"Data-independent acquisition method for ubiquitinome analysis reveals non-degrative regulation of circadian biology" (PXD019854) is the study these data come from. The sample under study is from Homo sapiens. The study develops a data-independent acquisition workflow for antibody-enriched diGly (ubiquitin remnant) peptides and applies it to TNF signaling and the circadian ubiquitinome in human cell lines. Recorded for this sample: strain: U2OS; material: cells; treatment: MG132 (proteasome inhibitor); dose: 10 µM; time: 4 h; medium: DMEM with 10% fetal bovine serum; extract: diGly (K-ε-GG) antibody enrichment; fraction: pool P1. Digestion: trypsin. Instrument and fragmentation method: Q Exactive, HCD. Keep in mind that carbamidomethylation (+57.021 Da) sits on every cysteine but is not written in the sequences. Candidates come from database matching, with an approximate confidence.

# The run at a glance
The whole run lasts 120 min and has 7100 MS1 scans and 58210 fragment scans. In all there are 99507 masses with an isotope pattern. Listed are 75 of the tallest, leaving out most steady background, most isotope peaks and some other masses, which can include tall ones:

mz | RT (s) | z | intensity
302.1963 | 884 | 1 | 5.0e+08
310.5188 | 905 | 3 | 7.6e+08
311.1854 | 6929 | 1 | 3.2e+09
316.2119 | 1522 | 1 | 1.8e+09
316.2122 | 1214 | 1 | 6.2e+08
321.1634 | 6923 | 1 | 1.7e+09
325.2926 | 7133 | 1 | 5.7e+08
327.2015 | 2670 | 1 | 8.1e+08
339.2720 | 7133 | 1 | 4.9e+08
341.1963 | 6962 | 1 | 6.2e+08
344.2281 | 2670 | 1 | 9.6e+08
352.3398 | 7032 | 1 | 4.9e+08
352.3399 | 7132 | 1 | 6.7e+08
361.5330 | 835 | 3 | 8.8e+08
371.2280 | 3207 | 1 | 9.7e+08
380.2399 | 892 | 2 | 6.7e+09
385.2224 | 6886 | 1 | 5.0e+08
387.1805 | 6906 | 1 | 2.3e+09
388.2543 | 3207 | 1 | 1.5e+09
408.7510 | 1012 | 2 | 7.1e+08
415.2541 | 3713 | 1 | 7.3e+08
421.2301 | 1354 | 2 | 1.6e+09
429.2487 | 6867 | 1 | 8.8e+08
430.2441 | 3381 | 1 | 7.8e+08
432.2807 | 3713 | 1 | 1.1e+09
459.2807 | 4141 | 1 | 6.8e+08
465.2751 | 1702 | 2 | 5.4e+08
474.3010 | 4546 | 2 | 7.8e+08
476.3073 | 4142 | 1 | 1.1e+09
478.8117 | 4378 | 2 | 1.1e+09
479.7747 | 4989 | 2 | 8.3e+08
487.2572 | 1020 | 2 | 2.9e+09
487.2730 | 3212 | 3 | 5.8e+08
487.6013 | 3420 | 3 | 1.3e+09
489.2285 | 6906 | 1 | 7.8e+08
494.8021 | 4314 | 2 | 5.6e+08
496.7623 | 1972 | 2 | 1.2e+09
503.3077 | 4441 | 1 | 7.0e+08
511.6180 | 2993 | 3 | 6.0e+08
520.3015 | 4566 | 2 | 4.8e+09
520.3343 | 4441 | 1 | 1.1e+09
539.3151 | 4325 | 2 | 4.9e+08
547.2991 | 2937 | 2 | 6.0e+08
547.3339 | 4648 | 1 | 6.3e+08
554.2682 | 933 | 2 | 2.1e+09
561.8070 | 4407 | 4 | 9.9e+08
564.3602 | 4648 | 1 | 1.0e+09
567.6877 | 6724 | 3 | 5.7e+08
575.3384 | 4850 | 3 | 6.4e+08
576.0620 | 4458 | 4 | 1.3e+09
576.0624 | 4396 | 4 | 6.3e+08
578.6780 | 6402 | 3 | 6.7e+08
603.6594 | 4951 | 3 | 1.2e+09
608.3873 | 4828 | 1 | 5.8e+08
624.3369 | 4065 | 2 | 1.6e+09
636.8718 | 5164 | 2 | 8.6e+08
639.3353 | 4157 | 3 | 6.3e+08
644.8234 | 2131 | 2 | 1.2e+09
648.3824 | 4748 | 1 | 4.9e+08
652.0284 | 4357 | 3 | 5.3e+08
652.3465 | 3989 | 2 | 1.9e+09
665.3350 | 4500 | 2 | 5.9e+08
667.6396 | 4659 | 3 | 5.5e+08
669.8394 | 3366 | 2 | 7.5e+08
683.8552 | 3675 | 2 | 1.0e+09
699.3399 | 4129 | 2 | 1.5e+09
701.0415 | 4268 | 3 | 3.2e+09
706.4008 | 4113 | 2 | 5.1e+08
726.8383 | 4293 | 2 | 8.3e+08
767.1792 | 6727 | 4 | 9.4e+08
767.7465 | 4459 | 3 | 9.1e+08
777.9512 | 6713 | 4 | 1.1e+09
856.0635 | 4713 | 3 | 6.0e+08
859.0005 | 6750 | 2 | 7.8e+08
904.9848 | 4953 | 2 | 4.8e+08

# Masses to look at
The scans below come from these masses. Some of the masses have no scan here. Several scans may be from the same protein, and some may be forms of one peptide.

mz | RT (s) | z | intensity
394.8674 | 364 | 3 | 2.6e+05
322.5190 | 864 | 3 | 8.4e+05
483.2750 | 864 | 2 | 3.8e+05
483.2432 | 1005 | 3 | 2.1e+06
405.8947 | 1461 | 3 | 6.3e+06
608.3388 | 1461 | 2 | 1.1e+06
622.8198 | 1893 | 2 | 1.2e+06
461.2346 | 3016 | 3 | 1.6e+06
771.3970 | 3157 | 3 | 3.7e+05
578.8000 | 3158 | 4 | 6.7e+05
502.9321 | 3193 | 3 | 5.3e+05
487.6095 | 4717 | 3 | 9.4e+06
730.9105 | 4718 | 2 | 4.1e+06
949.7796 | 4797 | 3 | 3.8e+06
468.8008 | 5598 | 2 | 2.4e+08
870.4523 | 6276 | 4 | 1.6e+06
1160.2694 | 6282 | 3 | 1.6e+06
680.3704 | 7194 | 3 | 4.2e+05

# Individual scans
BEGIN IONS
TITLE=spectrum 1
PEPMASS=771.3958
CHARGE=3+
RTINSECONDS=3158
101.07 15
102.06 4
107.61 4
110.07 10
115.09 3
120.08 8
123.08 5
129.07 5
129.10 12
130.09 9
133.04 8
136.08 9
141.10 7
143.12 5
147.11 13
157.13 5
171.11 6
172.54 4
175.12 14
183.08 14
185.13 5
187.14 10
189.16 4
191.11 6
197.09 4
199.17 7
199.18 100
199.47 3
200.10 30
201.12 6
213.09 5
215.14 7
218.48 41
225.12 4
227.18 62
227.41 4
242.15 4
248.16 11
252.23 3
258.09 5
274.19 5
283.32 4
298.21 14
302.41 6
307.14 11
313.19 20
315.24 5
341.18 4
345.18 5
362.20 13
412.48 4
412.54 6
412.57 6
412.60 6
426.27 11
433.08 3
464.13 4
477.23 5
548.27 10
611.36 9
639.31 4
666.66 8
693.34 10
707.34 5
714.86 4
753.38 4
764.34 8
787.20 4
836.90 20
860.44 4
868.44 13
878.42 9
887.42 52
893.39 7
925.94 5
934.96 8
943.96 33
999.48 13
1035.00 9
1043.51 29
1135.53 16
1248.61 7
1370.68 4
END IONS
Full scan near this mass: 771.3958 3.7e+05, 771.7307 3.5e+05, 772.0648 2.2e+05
Peptide call: ILAQITGTEHLK(+114.04)ESEADNTK [99%]
Assignments: Q immonium at 101.07 | E immonium at 102.06 | H immonium at 110.07 | y1-H2O at 129.10 | y1-NH3 at 130.09 | y1 at 147.11 | internal LA-CO at 157.13 | internal LA at 185.13 | internal IT-CO at 187.14 | a2 at 199.18 | internal AQ at 200.10 | internal IT at 215.14 | b2 at 227.18 | internal QI at 242.15 | y2 at 248.16 | b3 at 298.21 | internal LAQ at 313.19 | y3-NH3 at 345.18 | y3 at 362.20 | b4 at 426.27 | y4 at 477.23 | y5 at 548.27 | y11^2+ at 693.34 | y7 at 764.34 | y14^2+ at 836.90 | y15-H2O^2+ at 878.42 | y15^2+ at 887.42 | y8 at 893.39 | y16-H2O^2+ at 934.96 | y16^2+ at 943.96 | y17-NH3^2+ at 999.48 | y18-NH3^2+ at 1035.00 | y18^2+ at 1043.51 | y9 at 1135.53 | y10 at 1248.61

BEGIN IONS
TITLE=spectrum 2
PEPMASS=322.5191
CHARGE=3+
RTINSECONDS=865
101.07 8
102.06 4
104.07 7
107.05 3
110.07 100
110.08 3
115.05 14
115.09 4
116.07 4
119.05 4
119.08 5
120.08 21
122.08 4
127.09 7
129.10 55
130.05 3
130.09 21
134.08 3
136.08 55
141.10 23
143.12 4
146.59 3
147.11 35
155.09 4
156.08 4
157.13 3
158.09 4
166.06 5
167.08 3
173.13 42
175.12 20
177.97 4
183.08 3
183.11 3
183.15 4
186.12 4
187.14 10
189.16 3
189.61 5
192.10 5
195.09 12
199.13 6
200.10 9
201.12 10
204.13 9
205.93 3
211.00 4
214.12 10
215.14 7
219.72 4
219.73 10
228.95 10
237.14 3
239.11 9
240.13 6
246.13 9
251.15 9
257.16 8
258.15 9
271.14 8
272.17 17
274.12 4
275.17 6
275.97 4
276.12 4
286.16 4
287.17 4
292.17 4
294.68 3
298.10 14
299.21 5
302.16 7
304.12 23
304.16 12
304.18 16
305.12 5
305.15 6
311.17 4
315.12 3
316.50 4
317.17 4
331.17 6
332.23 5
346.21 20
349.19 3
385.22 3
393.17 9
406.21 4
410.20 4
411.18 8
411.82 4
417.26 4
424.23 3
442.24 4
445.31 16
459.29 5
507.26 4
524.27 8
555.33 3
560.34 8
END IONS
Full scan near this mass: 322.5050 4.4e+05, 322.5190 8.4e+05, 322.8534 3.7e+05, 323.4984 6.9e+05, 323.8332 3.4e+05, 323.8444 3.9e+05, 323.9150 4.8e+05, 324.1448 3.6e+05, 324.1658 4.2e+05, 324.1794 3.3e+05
Peptide call: YK(+114.04)TLAQK [95%] or YKNITAQK [5%]
More than one sequence is compatible with the scan.
Assignments for the leading candidate: Q immonium at 101.07 | y1-H2O at 129.10 | y1-NH3 at 130.09 | Y immonium at 136.08 | y1 at 147.11 | y2-H2O at 257.16 | y2-NH3 at 258.15 | y2 at 275.17 | b4-NH3^2+ at 302.16 | y3 at 346.21 | b2 at 406.21 | y4 at 459.29 | b3 at 507.26 | y5 at 560.34

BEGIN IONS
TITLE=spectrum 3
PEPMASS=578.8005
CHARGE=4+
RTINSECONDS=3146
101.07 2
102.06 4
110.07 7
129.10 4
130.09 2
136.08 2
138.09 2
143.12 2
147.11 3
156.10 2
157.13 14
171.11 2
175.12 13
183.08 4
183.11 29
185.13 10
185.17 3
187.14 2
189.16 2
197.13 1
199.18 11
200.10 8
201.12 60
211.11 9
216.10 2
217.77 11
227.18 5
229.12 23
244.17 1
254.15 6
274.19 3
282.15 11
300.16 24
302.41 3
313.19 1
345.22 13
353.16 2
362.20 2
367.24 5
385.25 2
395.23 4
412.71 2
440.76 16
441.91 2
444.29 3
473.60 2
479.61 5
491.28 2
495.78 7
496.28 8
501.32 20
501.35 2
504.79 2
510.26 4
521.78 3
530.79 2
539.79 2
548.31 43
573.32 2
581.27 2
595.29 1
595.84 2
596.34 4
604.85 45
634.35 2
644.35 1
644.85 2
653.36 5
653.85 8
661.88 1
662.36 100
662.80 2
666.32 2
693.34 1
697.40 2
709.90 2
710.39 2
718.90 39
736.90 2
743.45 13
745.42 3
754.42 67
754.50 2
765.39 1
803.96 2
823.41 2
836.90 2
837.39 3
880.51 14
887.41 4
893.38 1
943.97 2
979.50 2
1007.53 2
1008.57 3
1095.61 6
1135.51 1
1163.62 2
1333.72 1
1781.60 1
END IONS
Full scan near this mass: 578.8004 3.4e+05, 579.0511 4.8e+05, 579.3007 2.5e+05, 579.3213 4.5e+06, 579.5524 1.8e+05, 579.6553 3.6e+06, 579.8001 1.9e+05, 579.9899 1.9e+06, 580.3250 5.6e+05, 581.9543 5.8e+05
The same neutral mass as scan 1, in a different charge state and at about the same time. Recurring here: that scan's y1, y3, y8, y9, y11^2+, y14^2+, y15^2+ and y16^2+.
Peptide call: ILAQITGTEHLK(+114.04)ESEADNTK [85%]
Assignments: Q immonium at 101.07 | E immonium at 102.06 | H immonium at 110.07 | y1-H2O at 129.10 | y1-NH3 at 130.09 | y1 at 147.11 | a2 at 199.18 | b2 at 227.18 | y3 at 362.20 | y11^2+ at 693.34 | b12^2+ at 710.39 | y14^2+ at 836.90 | y14^2+ isotope at 837.39 | y15^2+ at 887.41 | y8 at 893.38 | y16^2+ at 943.97 | y9 at 1135.51

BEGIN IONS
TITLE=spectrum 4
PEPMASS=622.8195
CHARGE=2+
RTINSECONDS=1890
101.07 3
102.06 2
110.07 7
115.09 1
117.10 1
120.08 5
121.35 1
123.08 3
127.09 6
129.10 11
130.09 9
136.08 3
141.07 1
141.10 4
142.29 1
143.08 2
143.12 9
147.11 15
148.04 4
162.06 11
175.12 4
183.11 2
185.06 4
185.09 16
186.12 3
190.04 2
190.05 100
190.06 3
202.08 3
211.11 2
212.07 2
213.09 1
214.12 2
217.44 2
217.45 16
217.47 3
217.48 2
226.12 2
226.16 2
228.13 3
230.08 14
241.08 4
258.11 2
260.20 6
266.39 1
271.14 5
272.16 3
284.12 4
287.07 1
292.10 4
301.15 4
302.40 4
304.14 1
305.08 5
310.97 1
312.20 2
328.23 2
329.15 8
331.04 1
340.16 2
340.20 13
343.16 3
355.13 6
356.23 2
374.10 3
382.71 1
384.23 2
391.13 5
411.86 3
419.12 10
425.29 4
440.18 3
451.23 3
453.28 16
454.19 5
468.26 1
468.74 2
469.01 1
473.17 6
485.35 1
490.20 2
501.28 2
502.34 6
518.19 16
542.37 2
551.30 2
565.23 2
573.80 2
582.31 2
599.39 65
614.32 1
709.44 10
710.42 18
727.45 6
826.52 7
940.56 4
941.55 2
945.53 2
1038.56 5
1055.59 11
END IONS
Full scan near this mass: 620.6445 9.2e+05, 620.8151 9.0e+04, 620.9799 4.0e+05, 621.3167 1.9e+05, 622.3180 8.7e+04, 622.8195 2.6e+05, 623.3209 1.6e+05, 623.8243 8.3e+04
Peptide call: (+42.01)-M(+15.99)DNVQPK(+114.04)IK [99%]
Assignments: Q immonium at 101.07 | y1-H2O at 129.10 | y1-NH3 at 130.09 | y1 at 147.11 | a1 at 162.06 | internal NV-CO at 186.12 | b1 at 190.05 | internal DN-CO at 202.08 | internal NV at 214.12 | internal QP at 226.12 | internal VQ at 228.13 | internal DN at 230.08 | b2-CH4SO at 241.08 | y2 at 260.20 | b2-H2O at 287.07 | b2 at 305.08 | internal PK(+114.04)-CO at 312.20 | internal K(+114.04)I-CO at 328.23 | internal DNV at 329.15 | internal PK(+114.04) at 340.20 | b3-CH4SO at 355.13 | internal K(+114.04)I at 356.23 | a3 at 391.13 | b3 at 419.12 | internal PK(+114.04)I at 453.28 | b4-CH4SO at 454.19 | internal QPK(+114.04) at 468.26 | a4 at 490.20 | y3 at 502.34 | b4 at 518.19 | y4 at 599.39 | y5-NH3 at 710.42 | y5 at 727.45 | y6 at 826.52 | y7 at 940.56 | y8-NH3 at 1038.56 | y8 at 1055.59

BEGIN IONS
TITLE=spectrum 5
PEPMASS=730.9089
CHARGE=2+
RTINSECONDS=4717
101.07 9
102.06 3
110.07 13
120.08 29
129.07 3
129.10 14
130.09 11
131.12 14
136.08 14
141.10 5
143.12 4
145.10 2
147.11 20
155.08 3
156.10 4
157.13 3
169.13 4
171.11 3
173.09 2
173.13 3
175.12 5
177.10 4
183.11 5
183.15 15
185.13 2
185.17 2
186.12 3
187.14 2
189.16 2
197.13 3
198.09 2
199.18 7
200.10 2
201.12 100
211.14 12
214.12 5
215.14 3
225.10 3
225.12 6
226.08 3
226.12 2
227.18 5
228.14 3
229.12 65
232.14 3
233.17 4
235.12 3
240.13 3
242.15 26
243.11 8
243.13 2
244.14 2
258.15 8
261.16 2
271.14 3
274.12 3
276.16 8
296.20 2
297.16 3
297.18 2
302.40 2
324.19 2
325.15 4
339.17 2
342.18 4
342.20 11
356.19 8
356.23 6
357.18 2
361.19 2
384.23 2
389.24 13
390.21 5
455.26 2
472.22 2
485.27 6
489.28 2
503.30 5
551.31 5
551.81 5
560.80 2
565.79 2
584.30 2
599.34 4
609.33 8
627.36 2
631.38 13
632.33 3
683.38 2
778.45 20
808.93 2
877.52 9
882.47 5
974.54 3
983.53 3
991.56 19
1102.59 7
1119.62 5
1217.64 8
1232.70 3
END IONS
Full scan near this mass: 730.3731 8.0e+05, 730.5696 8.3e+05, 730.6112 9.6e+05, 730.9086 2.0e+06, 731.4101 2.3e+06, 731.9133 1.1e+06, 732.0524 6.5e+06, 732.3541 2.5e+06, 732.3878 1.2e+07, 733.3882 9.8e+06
Peptide call: DILQNVFK(+114.04)LEK [99%]
Assignments: Q immonium at 101.07 | E immonium at 102.06 | F immonium at 120.08 | y1-H2O at 129.10 | y1-NH3 at 130.09 | y1 at 147.11 | internal NV-CO at 186.12 | internal IL-CO at 199.18 | a2 at 201.12 | internal NV at 214.12 | internal LE-CO at 215.14 | internal LE-H2O at 225.12 | internal IL at 227.18 | b2 at 229.12 | internal LQ at 242.15 | internal QN at 243.11 | internal LE at 243.13 | y2-H2O at 258.15 | y2 at 276.16 | b3-H2O at 324.19 | internal QNV at 342.18 | b3 at 342.20 | internal LQN at 356.19 | internal K(+114.04)L at 356.23 | internal NVF at 361.19 | y3 at 389.24 | internal FK(+114.04) at 390.21 | internal LQNV at 455.26 | internal K(+114.04)LE at 485.27 | internal VFK(+114.04) at 489.28 | internal FK(+114.04)L at 503.30 | y8-H2O^2+ at 551.31 | y8-H2O^2+ isotope at 551.81 | b5 at 584.30 | y4 at 631.38 | b6 at 683.38 | y5 at 778.45 | y6 at 877.52 | y7-NH3 at 974.54 | y7 at 991.56 | y8-NH3 at 1102.59 | y8 at 1119.62 | y9 at 1232.70

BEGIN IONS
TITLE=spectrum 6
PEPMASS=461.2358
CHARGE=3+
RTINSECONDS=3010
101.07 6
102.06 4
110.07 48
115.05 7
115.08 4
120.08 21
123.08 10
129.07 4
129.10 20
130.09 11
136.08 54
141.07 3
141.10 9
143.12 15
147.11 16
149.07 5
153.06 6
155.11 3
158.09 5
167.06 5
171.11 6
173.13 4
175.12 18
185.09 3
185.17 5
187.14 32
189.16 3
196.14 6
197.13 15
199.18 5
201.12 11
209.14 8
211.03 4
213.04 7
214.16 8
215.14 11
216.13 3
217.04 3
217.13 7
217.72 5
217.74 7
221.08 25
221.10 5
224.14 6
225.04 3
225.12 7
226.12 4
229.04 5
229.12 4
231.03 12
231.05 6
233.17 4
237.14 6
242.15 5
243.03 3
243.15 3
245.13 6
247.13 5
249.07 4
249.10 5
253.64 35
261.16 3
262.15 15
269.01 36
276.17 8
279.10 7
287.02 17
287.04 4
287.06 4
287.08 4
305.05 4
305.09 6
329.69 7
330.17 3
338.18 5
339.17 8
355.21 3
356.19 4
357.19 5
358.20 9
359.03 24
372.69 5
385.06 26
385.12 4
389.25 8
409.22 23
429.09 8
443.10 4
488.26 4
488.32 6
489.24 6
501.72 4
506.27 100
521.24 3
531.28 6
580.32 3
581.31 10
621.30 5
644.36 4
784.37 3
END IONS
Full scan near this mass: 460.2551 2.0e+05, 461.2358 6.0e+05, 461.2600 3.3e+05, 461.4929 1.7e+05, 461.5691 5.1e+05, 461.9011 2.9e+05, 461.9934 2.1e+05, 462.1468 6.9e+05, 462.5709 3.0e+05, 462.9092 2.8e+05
Peptide call: QLNK(+114.04)YDPFSR [99%]
Assignments: a1 at 101.07 | F immonium at 120.08 | Y immonium at 136.08 | y1-NH3 at 158.09 | y1 at 175.12 | a2 at 214.16 | b2-H2O at 224.14 | b2-NH3 at 225.12 | b2 at 242.15 | y2-NH3 at 245.13 | y4^2+ at 253.64 | y2 at 262.15 | b3-H2O at 338.18 | b3-NH3 at 339.17 | b3 at 356.19 | b5-NH3^2+ at 372.69 | y3 at 409.22 | y4-H2O at 488.26 | y4-NH3 at 489.24 | y4 at 506.27 | internal K(+114.04)YD at 521.24 | b4-H2O at 580.32 | b4-NH3 at 581.31 | y5 at 621.30 | y6 at 784.37

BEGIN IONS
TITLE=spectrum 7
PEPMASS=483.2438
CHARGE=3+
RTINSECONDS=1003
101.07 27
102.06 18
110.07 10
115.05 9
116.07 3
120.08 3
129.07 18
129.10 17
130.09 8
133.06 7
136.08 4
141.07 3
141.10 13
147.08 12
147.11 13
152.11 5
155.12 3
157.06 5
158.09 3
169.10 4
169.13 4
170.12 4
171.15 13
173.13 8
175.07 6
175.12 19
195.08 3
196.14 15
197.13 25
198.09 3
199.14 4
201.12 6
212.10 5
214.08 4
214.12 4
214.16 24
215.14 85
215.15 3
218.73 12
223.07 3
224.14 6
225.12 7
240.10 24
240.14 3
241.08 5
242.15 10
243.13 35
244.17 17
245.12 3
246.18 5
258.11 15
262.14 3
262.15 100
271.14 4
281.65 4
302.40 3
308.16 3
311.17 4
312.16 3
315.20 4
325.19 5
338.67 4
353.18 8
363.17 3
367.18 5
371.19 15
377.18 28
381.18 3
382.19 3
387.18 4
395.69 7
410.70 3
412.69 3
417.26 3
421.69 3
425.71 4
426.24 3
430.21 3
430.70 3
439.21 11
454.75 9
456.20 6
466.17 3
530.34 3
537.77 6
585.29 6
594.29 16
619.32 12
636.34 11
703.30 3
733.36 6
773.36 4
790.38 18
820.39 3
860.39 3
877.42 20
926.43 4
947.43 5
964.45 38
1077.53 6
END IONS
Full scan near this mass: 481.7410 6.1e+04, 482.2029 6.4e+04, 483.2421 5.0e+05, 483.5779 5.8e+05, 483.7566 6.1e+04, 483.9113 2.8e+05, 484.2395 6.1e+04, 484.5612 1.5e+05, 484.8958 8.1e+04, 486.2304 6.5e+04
Peptide call: LEQLSSGNK(+114.04)DSR [99%]
Assignments: Q immonium at 101.07 | E immonium at 102.06 | internal SS-CO at 147.08 | internal SS-H2O at 157.06 | y1-NH3 at 158.09 | internal LS-CO at 173.13 | internal SS at 175.07 | y1 at 175.12 | internal LS at 201.12 | internal QL-CO at 214.16 | a2 at 215.14 | b2-H2O at 225.12 | internal EQ-H2O at 240.10 | internal QL at 242.15 | b2 at 243.13 | y2-NH3 at 245.12 | internal EQ at 258.11 | y2 at 262.15 | b3-H2O at 353.18 | y5^2+ at 367.18 | b3 at 371.19 | y3 at 377.18 | y6-NH3^2+ at 387.18 | y6^2+ at 395.69 | y7-H2O^2+ at 430.21 | y7-NH3^2+ at 430.70 | y7^2+ at 439.21 | y10-H2O^2+ at 594.29 | y4 at 619.32 | y5 at 733.36 | y6-NH3 at 773.36 | y6 at 790.38 | y7-NH3 at 860.39 | y7 at 877.42 | y8-NH3 at 947.43 | y8 at 964.45 | y9 at 1077.53

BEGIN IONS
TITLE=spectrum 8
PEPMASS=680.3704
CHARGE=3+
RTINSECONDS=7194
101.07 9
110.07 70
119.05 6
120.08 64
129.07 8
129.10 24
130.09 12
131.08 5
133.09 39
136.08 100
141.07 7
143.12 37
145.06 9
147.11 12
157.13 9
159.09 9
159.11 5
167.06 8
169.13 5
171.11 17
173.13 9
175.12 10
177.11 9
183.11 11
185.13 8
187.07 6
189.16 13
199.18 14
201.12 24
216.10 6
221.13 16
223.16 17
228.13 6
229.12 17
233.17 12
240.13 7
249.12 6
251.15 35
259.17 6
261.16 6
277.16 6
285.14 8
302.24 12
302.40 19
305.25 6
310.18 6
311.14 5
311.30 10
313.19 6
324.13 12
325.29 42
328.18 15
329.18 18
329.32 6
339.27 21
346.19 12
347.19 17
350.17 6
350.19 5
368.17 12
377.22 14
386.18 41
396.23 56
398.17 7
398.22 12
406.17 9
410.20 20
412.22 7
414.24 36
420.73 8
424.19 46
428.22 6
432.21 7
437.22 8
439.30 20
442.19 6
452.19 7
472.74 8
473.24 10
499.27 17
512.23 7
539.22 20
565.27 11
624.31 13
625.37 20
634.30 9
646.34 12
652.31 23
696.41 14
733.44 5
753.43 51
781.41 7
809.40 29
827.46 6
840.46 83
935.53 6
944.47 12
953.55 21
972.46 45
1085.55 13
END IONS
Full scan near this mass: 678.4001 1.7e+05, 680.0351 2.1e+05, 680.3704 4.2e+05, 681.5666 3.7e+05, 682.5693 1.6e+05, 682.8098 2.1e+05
Peptide call: unknown

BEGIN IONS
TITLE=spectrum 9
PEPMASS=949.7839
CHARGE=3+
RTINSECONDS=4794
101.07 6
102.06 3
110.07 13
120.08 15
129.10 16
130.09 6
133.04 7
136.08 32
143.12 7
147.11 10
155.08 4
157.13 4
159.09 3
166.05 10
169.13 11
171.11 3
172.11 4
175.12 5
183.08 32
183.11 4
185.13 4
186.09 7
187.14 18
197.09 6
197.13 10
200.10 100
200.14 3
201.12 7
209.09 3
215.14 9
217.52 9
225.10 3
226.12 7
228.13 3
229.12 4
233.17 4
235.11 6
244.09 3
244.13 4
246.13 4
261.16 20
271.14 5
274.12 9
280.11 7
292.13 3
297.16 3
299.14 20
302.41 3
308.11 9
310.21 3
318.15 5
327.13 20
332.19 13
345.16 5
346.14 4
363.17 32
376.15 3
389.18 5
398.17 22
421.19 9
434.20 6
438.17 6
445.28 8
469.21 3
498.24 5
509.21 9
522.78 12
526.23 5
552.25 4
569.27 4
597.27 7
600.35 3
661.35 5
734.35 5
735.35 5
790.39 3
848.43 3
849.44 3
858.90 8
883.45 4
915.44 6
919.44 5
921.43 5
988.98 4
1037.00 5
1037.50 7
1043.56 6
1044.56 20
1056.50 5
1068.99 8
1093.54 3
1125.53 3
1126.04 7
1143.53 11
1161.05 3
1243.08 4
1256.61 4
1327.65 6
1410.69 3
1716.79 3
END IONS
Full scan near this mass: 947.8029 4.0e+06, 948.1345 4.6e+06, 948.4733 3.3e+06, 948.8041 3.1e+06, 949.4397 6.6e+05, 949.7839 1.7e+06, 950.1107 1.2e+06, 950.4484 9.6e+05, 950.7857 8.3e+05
Peptide call: AQYYAICFLNQM(+15.99)ALSHEESELANK with an M+1 precursor [90%]
Assignments: Q immonium at 101.07 | E immonium at 102.06 | H immonium at 110.07 | F immonium at 120.08 | y1-H2O at 129.10 | y1-NH3 at 130.09 | C(cam) immonium at 133.04 | Y immonium at 136.08 | y1 at 147.11 | internal AI-CO at 157.13 | a2 at 172.11 | b2-NH3 at 183.08 | internal LS-H2O at 183.11 | internal AI at 185.13 | internal AN at 186.09 | b2 at 200.10 | internal LN-CO at 200.14 | internal LS at 201.12 | internal SH at 225.10 | internal LN at 228.13 | internal YA at 235.11 | y2-NH3 at 244.13 | internal IC-CO at 246.13 | y2 at 261.16 | internal IC at 274.12 | internal CF-CO at 280.11 | internal QY at 292.13 | internal YY-CO at 299.14 | internal CF at 308.11 | internal YY at 327.13 | y3 at 332.19 | b3-H2O at 345.16 | b3-NH3 at 346.14 | b3 at 363.17 | internal YYA at 398.17 | internal ICF at 421.19 | y4 at 445.28 | a4 at 498.24 | b4-NH3 at 509.21 | b4 at 526.23 | a5 at 569.27 | b5 at 597.27 | y6 at 661.35 | y7 at 790.39 | y15^2+ at 858.90 | y16-CH4SO^2+ at 883.45 | y16^2+ at 915.44 | y8 at 919.44 | y17^2+ at 988.98 | y9 at 1056.50 | y18^2+ at 1068.99 | y19-CH4SO^2+ at 1093.54 | y19^2+ at 1125.53 | y19^2+ isotope at 1126.04 | y10 at 1143.53 | y20^2+ at 1161.05 | y11 at 1256.61 | y12 at 1327.65 | y13-CH4SO at 1410.69 | y15 at 1716.79

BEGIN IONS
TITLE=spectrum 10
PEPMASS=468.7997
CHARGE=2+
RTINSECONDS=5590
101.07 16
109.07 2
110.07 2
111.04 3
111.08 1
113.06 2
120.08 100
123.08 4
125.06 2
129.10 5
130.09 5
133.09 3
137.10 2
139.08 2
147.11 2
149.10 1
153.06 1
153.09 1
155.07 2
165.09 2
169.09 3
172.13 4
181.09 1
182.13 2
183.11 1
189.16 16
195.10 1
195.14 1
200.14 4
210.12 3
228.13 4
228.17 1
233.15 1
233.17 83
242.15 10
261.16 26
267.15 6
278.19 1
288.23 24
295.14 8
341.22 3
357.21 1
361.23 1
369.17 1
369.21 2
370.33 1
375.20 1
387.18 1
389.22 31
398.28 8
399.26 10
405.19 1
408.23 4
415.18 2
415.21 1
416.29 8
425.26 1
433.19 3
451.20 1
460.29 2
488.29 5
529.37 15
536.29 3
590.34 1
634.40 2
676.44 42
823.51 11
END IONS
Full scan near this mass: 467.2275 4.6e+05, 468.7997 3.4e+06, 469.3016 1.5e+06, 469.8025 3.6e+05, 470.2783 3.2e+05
Peptide call: not identified

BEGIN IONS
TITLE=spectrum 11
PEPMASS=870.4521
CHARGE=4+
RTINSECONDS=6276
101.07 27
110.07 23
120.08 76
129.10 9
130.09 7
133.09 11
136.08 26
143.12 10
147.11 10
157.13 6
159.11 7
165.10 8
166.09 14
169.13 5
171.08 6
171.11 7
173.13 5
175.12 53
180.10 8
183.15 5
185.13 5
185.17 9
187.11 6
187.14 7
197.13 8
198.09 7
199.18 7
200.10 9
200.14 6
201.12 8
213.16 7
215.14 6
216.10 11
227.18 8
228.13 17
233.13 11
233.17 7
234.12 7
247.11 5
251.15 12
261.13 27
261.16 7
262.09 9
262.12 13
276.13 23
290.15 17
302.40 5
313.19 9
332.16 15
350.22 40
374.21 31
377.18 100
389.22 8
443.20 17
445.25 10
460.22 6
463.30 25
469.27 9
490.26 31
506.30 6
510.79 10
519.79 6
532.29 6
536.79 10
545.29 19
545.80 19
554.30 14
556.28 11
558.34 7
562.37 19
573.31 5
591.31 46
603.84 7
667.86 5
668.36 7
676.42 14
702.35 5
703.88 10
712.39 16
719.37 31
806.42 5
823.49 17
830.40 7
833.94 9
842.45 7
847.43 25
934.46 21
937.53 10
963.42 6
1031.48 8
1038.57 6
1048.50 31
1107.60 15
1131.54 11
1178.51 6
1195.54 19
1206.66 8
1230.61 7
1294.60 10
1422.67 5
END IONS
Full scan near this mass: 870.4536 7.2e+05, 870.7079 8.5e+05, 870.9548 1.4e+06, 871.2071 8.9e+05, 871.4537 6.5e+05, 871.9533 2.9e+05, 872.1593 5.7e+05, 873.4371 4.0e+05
Peptide call: VLHIVNFNTSVQALM(+15.99)LLFQVM(+15.99)NSQQTISDR [99%]
Assignments: Q immonium at 101.07 | H immonium at 110.07 | F immonium at 120.08 | internal AL-CO at 157.13 | internal SV-CO at 159.11 | internal IS-CO at 173.13 | y1 at 175.12 | internal AL at 185.13 | a2 at 185.17 | internal SV at 187.11 | internal TI-CO at 187.14 | internal TI-H2O at 197.13 | internal NT-H2O at 198.09 | internal LL-CO at 199.18 | internal QA at 200.10 | internal VQ-CO at 200.14 | internal IS at 201.12 | b2 at 213.16 | internal TI at 215.14 | internal NT at 216.10 | internal LL at 227.18 | internal VQ at 228.13 | internal LM(+15.99)-CO at 233.13 | internal LF-CO at 233.17 | internal NF-CO at 234.12 | internal VM(+15.99) at 247.11 | internal LH at 251.15 | internal LM(+15.99) at 261.13 | internal LF at 261.16 | internal M(+15.99)N at 262.09 | internal NF at 262.12 | internal FQ at 276.13 | y2 at 290.15 | internal QAL at 313.19 | internal ALM(+15.99) at 332.16 | b3 at 350.22 | internal LM(+15.99)L at 374.21 | y3 at 377.18 | internal LFQ at 389.22 | internal ALM(+15.99)L at 445.25 | internal QALM(+15.99) at 460.22 | b4 at 463.30 | b8^2+ at 469.27 | y4 at 490.26 | b9-H2O^2+ at 510.79 | b9^2+ at 519.79 | b10-H2O^2+ at 554.30 | b5 at 562.37 | y5-H2O at 573.31 | y5 at 591.31 | b11-H2O^2+ at 603.84 | b12-H2O^2+ at 667.86 | b12-NH3^2+ at 668.36 | b6 at 676.42 | y6-NH3 at 702.35 | b13^2+ at 712.39 | y6 at 719.37 | b7 at 823.49 | y7-NH3 at 830.40 | b15-NH3^2+ at 833.94 | b15^2+ at 842.45 | y7 at 847.43 | y8 at 934.46 | b8 at 937.53 | y9-NH3 at 1031.48 | b9 at 1038.57 | y9 at 1048.50 | b10-H2O at 1107.60 | y10-CH4SO at 1131.54 | y10-NH3 at 1178.51 | y10 at 1195.54 | b11-H2O at 1206.66 | y11-CH4SO at 1230.61 | y11 at 1294.60 | y12 at 1422.67

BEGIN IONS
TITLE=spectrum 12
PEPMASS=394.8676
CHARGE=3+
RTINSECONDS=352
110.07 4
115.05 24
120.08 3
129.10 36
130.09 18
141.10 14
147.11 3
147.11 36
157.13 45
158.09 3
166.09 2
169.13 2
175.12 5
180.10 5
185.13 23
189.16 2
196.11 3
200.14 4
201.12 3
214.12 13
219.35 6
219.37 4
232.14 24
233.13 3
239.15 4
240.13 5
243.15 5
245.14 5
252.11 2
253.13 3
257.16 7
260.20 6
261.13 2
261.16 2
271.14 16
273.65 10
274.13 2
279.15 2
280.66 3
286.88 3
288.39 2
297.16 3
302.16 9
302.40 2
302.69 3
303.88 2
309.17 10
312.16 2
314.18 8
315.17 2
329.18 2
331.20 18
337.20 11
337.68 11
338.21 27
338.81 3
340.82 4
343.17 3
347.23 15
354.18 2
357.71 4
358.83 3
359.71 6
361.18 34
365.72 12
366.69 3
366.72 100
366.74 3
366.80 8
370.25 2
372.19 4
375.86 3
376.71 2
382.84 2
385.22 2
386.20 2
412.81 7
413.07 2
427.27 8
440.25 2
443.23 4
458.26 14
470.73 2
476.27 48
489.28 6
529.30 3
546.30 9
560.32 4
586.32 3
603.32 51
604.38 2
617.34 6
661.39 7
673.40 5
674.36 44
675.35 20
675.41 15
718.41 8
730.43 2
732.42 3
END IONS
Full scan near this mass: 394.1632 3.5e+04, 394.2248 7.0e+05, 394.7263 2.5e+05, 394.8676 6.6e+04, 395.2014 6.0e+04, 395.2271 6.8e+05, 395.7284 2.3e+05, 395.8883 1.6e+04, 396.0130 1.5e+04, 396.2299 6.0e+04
Peptide call: no confident match

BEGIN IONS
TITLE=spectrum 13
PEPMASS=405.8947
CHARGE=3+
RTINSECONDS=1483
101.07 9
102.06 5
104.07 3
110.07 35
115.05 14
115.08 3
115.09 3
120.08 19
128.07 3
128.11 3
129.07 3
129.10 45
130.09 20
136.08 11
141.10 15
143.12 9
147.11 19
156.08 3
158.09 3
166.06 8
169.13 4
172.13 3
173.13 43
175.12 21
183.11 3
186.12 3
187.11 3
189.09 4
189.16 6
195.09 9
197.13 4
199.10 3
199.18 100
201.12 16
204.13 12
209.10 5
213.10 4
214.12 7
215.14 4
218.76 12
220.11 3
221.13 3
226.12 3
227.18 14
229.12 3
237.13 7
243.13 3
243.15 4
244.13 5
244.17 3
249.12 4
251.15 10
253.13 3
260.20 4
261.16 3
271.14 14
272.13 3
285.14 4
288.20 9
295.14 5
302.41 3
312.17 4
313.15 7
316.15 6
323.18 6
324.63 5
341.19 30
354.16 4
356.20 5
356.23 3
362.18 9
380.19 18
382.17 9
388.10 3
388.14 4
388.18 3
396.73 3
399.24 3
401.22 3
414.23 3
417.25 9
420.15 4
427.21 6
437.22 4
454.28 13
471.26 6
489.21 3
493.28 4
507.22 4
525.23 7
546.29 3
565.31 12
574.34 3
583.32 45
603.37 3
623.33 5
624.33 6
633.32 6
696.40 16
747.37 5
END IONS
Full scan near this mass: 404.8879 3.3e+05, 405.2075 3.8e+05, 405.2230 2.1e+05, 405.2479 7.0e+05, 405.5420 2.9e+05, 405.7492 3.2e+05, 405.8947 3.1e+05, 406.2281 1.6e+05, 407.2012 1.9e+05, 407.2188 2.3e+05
Peptide call: ILK(+114.04)NSEELR [95%]
Assignments: E immonium at 102.06 | y1-NH3 at 158.09 | y1 at 175.12 | a2 at 199.18 | b2 at 227.18 | y2 at 288.20 | y3-H2O at 399.24 | y3 at 417.25 | y4 at 546.29 | y5 at 633.32 | y6 at 747.37

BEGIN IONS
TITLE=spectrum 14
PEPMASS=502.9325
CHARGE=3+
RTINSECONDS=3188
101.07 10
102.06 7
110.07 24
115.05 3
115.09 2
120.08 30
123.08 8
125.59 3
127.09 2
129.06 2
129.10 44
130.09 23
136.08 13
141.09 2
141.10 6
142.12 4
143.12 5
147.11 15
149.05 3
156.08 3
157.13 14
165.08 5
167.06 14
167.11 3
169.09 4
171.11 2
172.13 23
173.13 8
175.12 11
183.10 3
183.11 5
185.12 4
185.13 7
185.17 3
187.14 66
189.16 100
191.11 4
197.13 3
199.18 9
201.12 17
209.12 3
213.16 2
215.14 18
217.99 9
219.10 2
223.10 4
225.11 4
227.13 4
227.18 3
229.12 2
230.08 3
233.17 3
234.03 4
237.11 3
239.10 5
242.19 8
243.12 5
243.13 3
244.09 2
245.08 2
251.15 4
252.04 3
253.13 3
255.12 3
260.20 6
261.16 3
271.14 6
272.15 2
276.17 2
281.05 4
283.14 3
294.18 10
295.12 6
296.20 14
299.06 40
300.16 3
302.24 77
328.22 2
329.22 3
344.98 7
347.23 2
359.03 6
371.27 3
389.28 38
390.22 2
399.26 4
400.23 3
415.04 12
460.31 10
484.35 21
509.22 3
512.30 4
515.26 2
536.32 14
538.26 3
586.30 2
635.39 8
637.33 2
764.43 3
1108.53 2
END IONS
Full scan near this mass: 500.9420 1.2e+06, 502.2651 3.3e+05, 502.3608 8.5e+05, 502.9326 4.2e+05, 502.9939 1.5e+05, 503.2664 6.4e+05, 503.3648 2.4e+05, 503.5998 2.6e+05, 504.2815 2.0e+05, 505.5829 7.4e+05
Peptide call: TILADNDEVK(+114.04)FK [99%]
Assignments: E immonium at 102.06 | F immonium at 120.08 | y1-H2O at 129.10 | y1-NH3 at 130.09 | y1 at 147.11 | a2 at 187.14 | b2-H2O at 197.13 | b2 at 215.14 | y2-H2O at 276.17 | y2 at 294.18 | internal LAD at 300.16 | b3 at 328.22 | a4 at 371.27 | b4 at 399.26 | y3 at 536.32 | y4 at 635.39 | y5 at 764.43 | y8 at 1108.53

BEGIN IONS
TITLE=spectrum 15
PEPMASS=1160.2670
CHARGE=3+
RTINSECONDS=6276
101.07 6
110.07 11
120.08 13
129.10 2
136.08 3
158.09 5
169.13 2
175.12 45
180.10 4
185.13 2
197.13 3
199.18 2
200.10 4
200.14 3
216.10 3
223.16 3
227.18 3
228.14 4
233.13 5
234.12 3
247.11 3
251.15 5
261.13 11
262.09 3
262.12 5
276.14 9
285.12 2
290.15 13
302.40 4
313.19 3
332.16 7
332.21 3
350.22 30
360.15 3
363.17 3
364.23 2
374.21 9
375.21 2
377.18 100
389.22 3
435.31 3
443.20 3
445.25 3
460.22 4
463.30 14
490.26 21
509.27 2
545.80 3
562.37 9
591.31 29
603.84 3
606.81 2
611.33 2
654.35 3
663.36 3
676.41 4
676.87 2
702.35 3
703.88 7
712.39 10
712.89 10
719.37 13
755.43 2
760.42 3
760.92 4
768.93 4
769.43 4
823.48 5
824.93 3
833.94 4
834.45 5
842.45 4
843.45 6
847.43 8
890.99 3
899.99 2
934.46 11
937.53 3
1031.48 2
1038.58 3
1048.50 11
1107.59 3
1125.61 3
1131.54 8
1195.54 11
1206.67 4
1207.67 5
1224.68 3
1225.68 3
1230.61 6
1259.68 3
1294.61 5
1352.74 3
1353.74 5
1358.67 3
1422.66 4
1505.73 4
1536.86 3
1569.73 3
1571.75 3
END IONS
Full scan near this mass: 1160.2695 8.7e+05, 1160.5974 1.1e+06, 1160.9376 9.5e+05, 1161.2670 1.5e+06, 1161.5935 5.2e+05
Same neutral mass as scan 11, at another charge and at about the same time. Shared peaks include scan 11's y5, y6, y7, y8, y9, y10, y11 and y12.
Peptide call: VLHIVNFNTSVQALM(+15.99)LLFQVM(+15.99)NSQQTISDR [99%]
Assignments: Q immonium at 101.07 | H immonium at 110.07 | F immonium at 120.08 | y1-NH3 at 158.09 | y1 at 175.12 | internal AL at 185.13 | internal LL-CO at 199.18 | internal QA at 200.10 | internal VQ-CO at 200.14 | internal NT at 216.10 | internal LH-CO at 223.16 | internal LL at 227.18 | internal VQ at 228.14 | internal LM(+15.99)-CO at 233.13 | internal NF-CO at 234.12 | internal VM(+15.99) at 247.11 | internal LH at 251.15 | internal LM(+15.99) at 261.13 | internal M(+15.99)N at 262.09 | internal NF at 262.12 | internal FQ at 276.14 | y2 at 290.15 | internal QAL at 313.19 | internal ALM(+15.99) at 332.16 | b3-H2O at 332.21 | b3 at 350.22 | y3-NH3 at 360.15 | internal FNT at 363.17 | internal LHI at 364.23 | internal LM(+15.99)L at 374.21 | y3 at 377.18 | internal LFQ at 389.22 | a4 at 435.31 | internal ALM(+15.99)L at 445.25 | internal QALM(+15.99) at 460.22 | b4 at 463.30 | y4 at 490.26 | b5 at 562.37 | y5 at 591.31 | b11-H2O^2+ at 603.84 | b6 at 676.41 | b12^2+ at 676.87 | y6-NH3 at 702.35 | b13^2+ at 712.39 | b13^2+ isotope at 712.89 | y6 at 719.37 | b14-NH3^2+ at 760.42 | b14-NH3^2+ isotope at 760.92 | b14^2+ at 768.93 | b14^2+ isotope at 769.43 | b7 at 823.48 | b15-NH3^2+ at 833.94 | b15-NH3^2+ isotope at 834.45 | b15^2+ at 842.45 | y7 at 847.43 | y8 at 934.46 | b8 at 937.53 | y9-NH3 at 1031.48 | b9 at 1038.58 | y9 at 1048.50 | b10-H2O at 1107.59 | b10 at 1125.61 | y10-CH4SO at 1131.54 | y10 at 1195.54 | b11-H2O at 1206.67 | b11-H2O isotope at 1207.67 | b11 at 1224.68 | b11 isotope at 1225.68 | y11-CH4SO at 1230.61 | y11 at 1294.61 | b12 at 1352.74 | y12-CH4SO at 1358.67 | y12 at 1422.66 | y13-CH4SO at 1505.73 | b14 at 1536.86 | y13 at 1569.73

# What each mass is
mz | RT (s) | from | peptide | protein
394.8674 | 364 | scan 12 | no label | -
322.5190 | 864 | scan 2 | YK(+114.04)TLAQK | CEBPZ
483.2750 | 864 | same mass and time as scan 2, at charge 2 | YK(+114.04)TLAQK | CEBPZ
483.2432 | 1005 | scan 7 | LEQLSSGNK(+114.04)DSR | CEBPZ
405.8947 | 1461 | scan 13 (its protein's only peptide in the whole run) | ILK(+114.04)NSEELR | STK17A (rests on one peptide)
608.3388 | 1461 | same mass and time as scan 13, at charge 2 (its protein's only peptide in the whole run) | ILK(+114.04)NSEELR | STK17A (rests on one peptide)
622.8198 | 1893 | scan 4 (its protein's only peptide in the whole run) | (+42.01)-M(+15.99)DNVQPK(+114.04)IK | CKLF (rests on one peptide)
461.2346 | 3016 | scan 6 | QLNK(+114.04)YDPFSR | CEBPZ
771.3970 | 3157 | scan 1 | ILAQITGTEHLK(+114.04)ESEADNTK | PDLIM5
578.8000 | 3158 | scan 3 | ILAQITGTEHLK(+114.04)ESEADNTK | PDLIM5
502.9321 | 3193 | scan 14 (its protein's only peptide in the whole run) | TILADNDEVK(+114.04)FK | JADE2 (rests on one peptide)
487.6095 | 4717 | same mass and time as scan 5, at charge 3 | DILQNVFK(+114.04)LEK | RECQL
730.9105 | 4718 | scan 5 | DILQNVFK(+114.04)LEK | RECQL
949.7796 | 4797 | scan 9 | AQYYAICFLNQM(+15.99)ALSHEESELANK with an M+1 precursor | CEBPZ
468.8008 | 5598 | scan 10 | no label | -
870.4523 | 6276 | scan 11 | VLHIVNFNTSVQALM(+15.99)LLFQVM(+15.99)NSQQTISDR | CEBPZ
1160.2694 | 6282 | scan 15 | VLHIVNFNTSVQALM(+15.99)LLFQVM(+15.99)NSQQTISDR | CEBPZ
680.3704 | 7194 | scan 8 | no label | -

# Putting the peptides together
- Scans 2, 6, 7, 9, 11 and 15: 5 peptides of CCAAT/enhancer-binding protein zeta (CEBPZ, Q03701). These scans cover residues 205-211, 315-326, 437-460, 514-543 and 692-701 of its 1054 residues.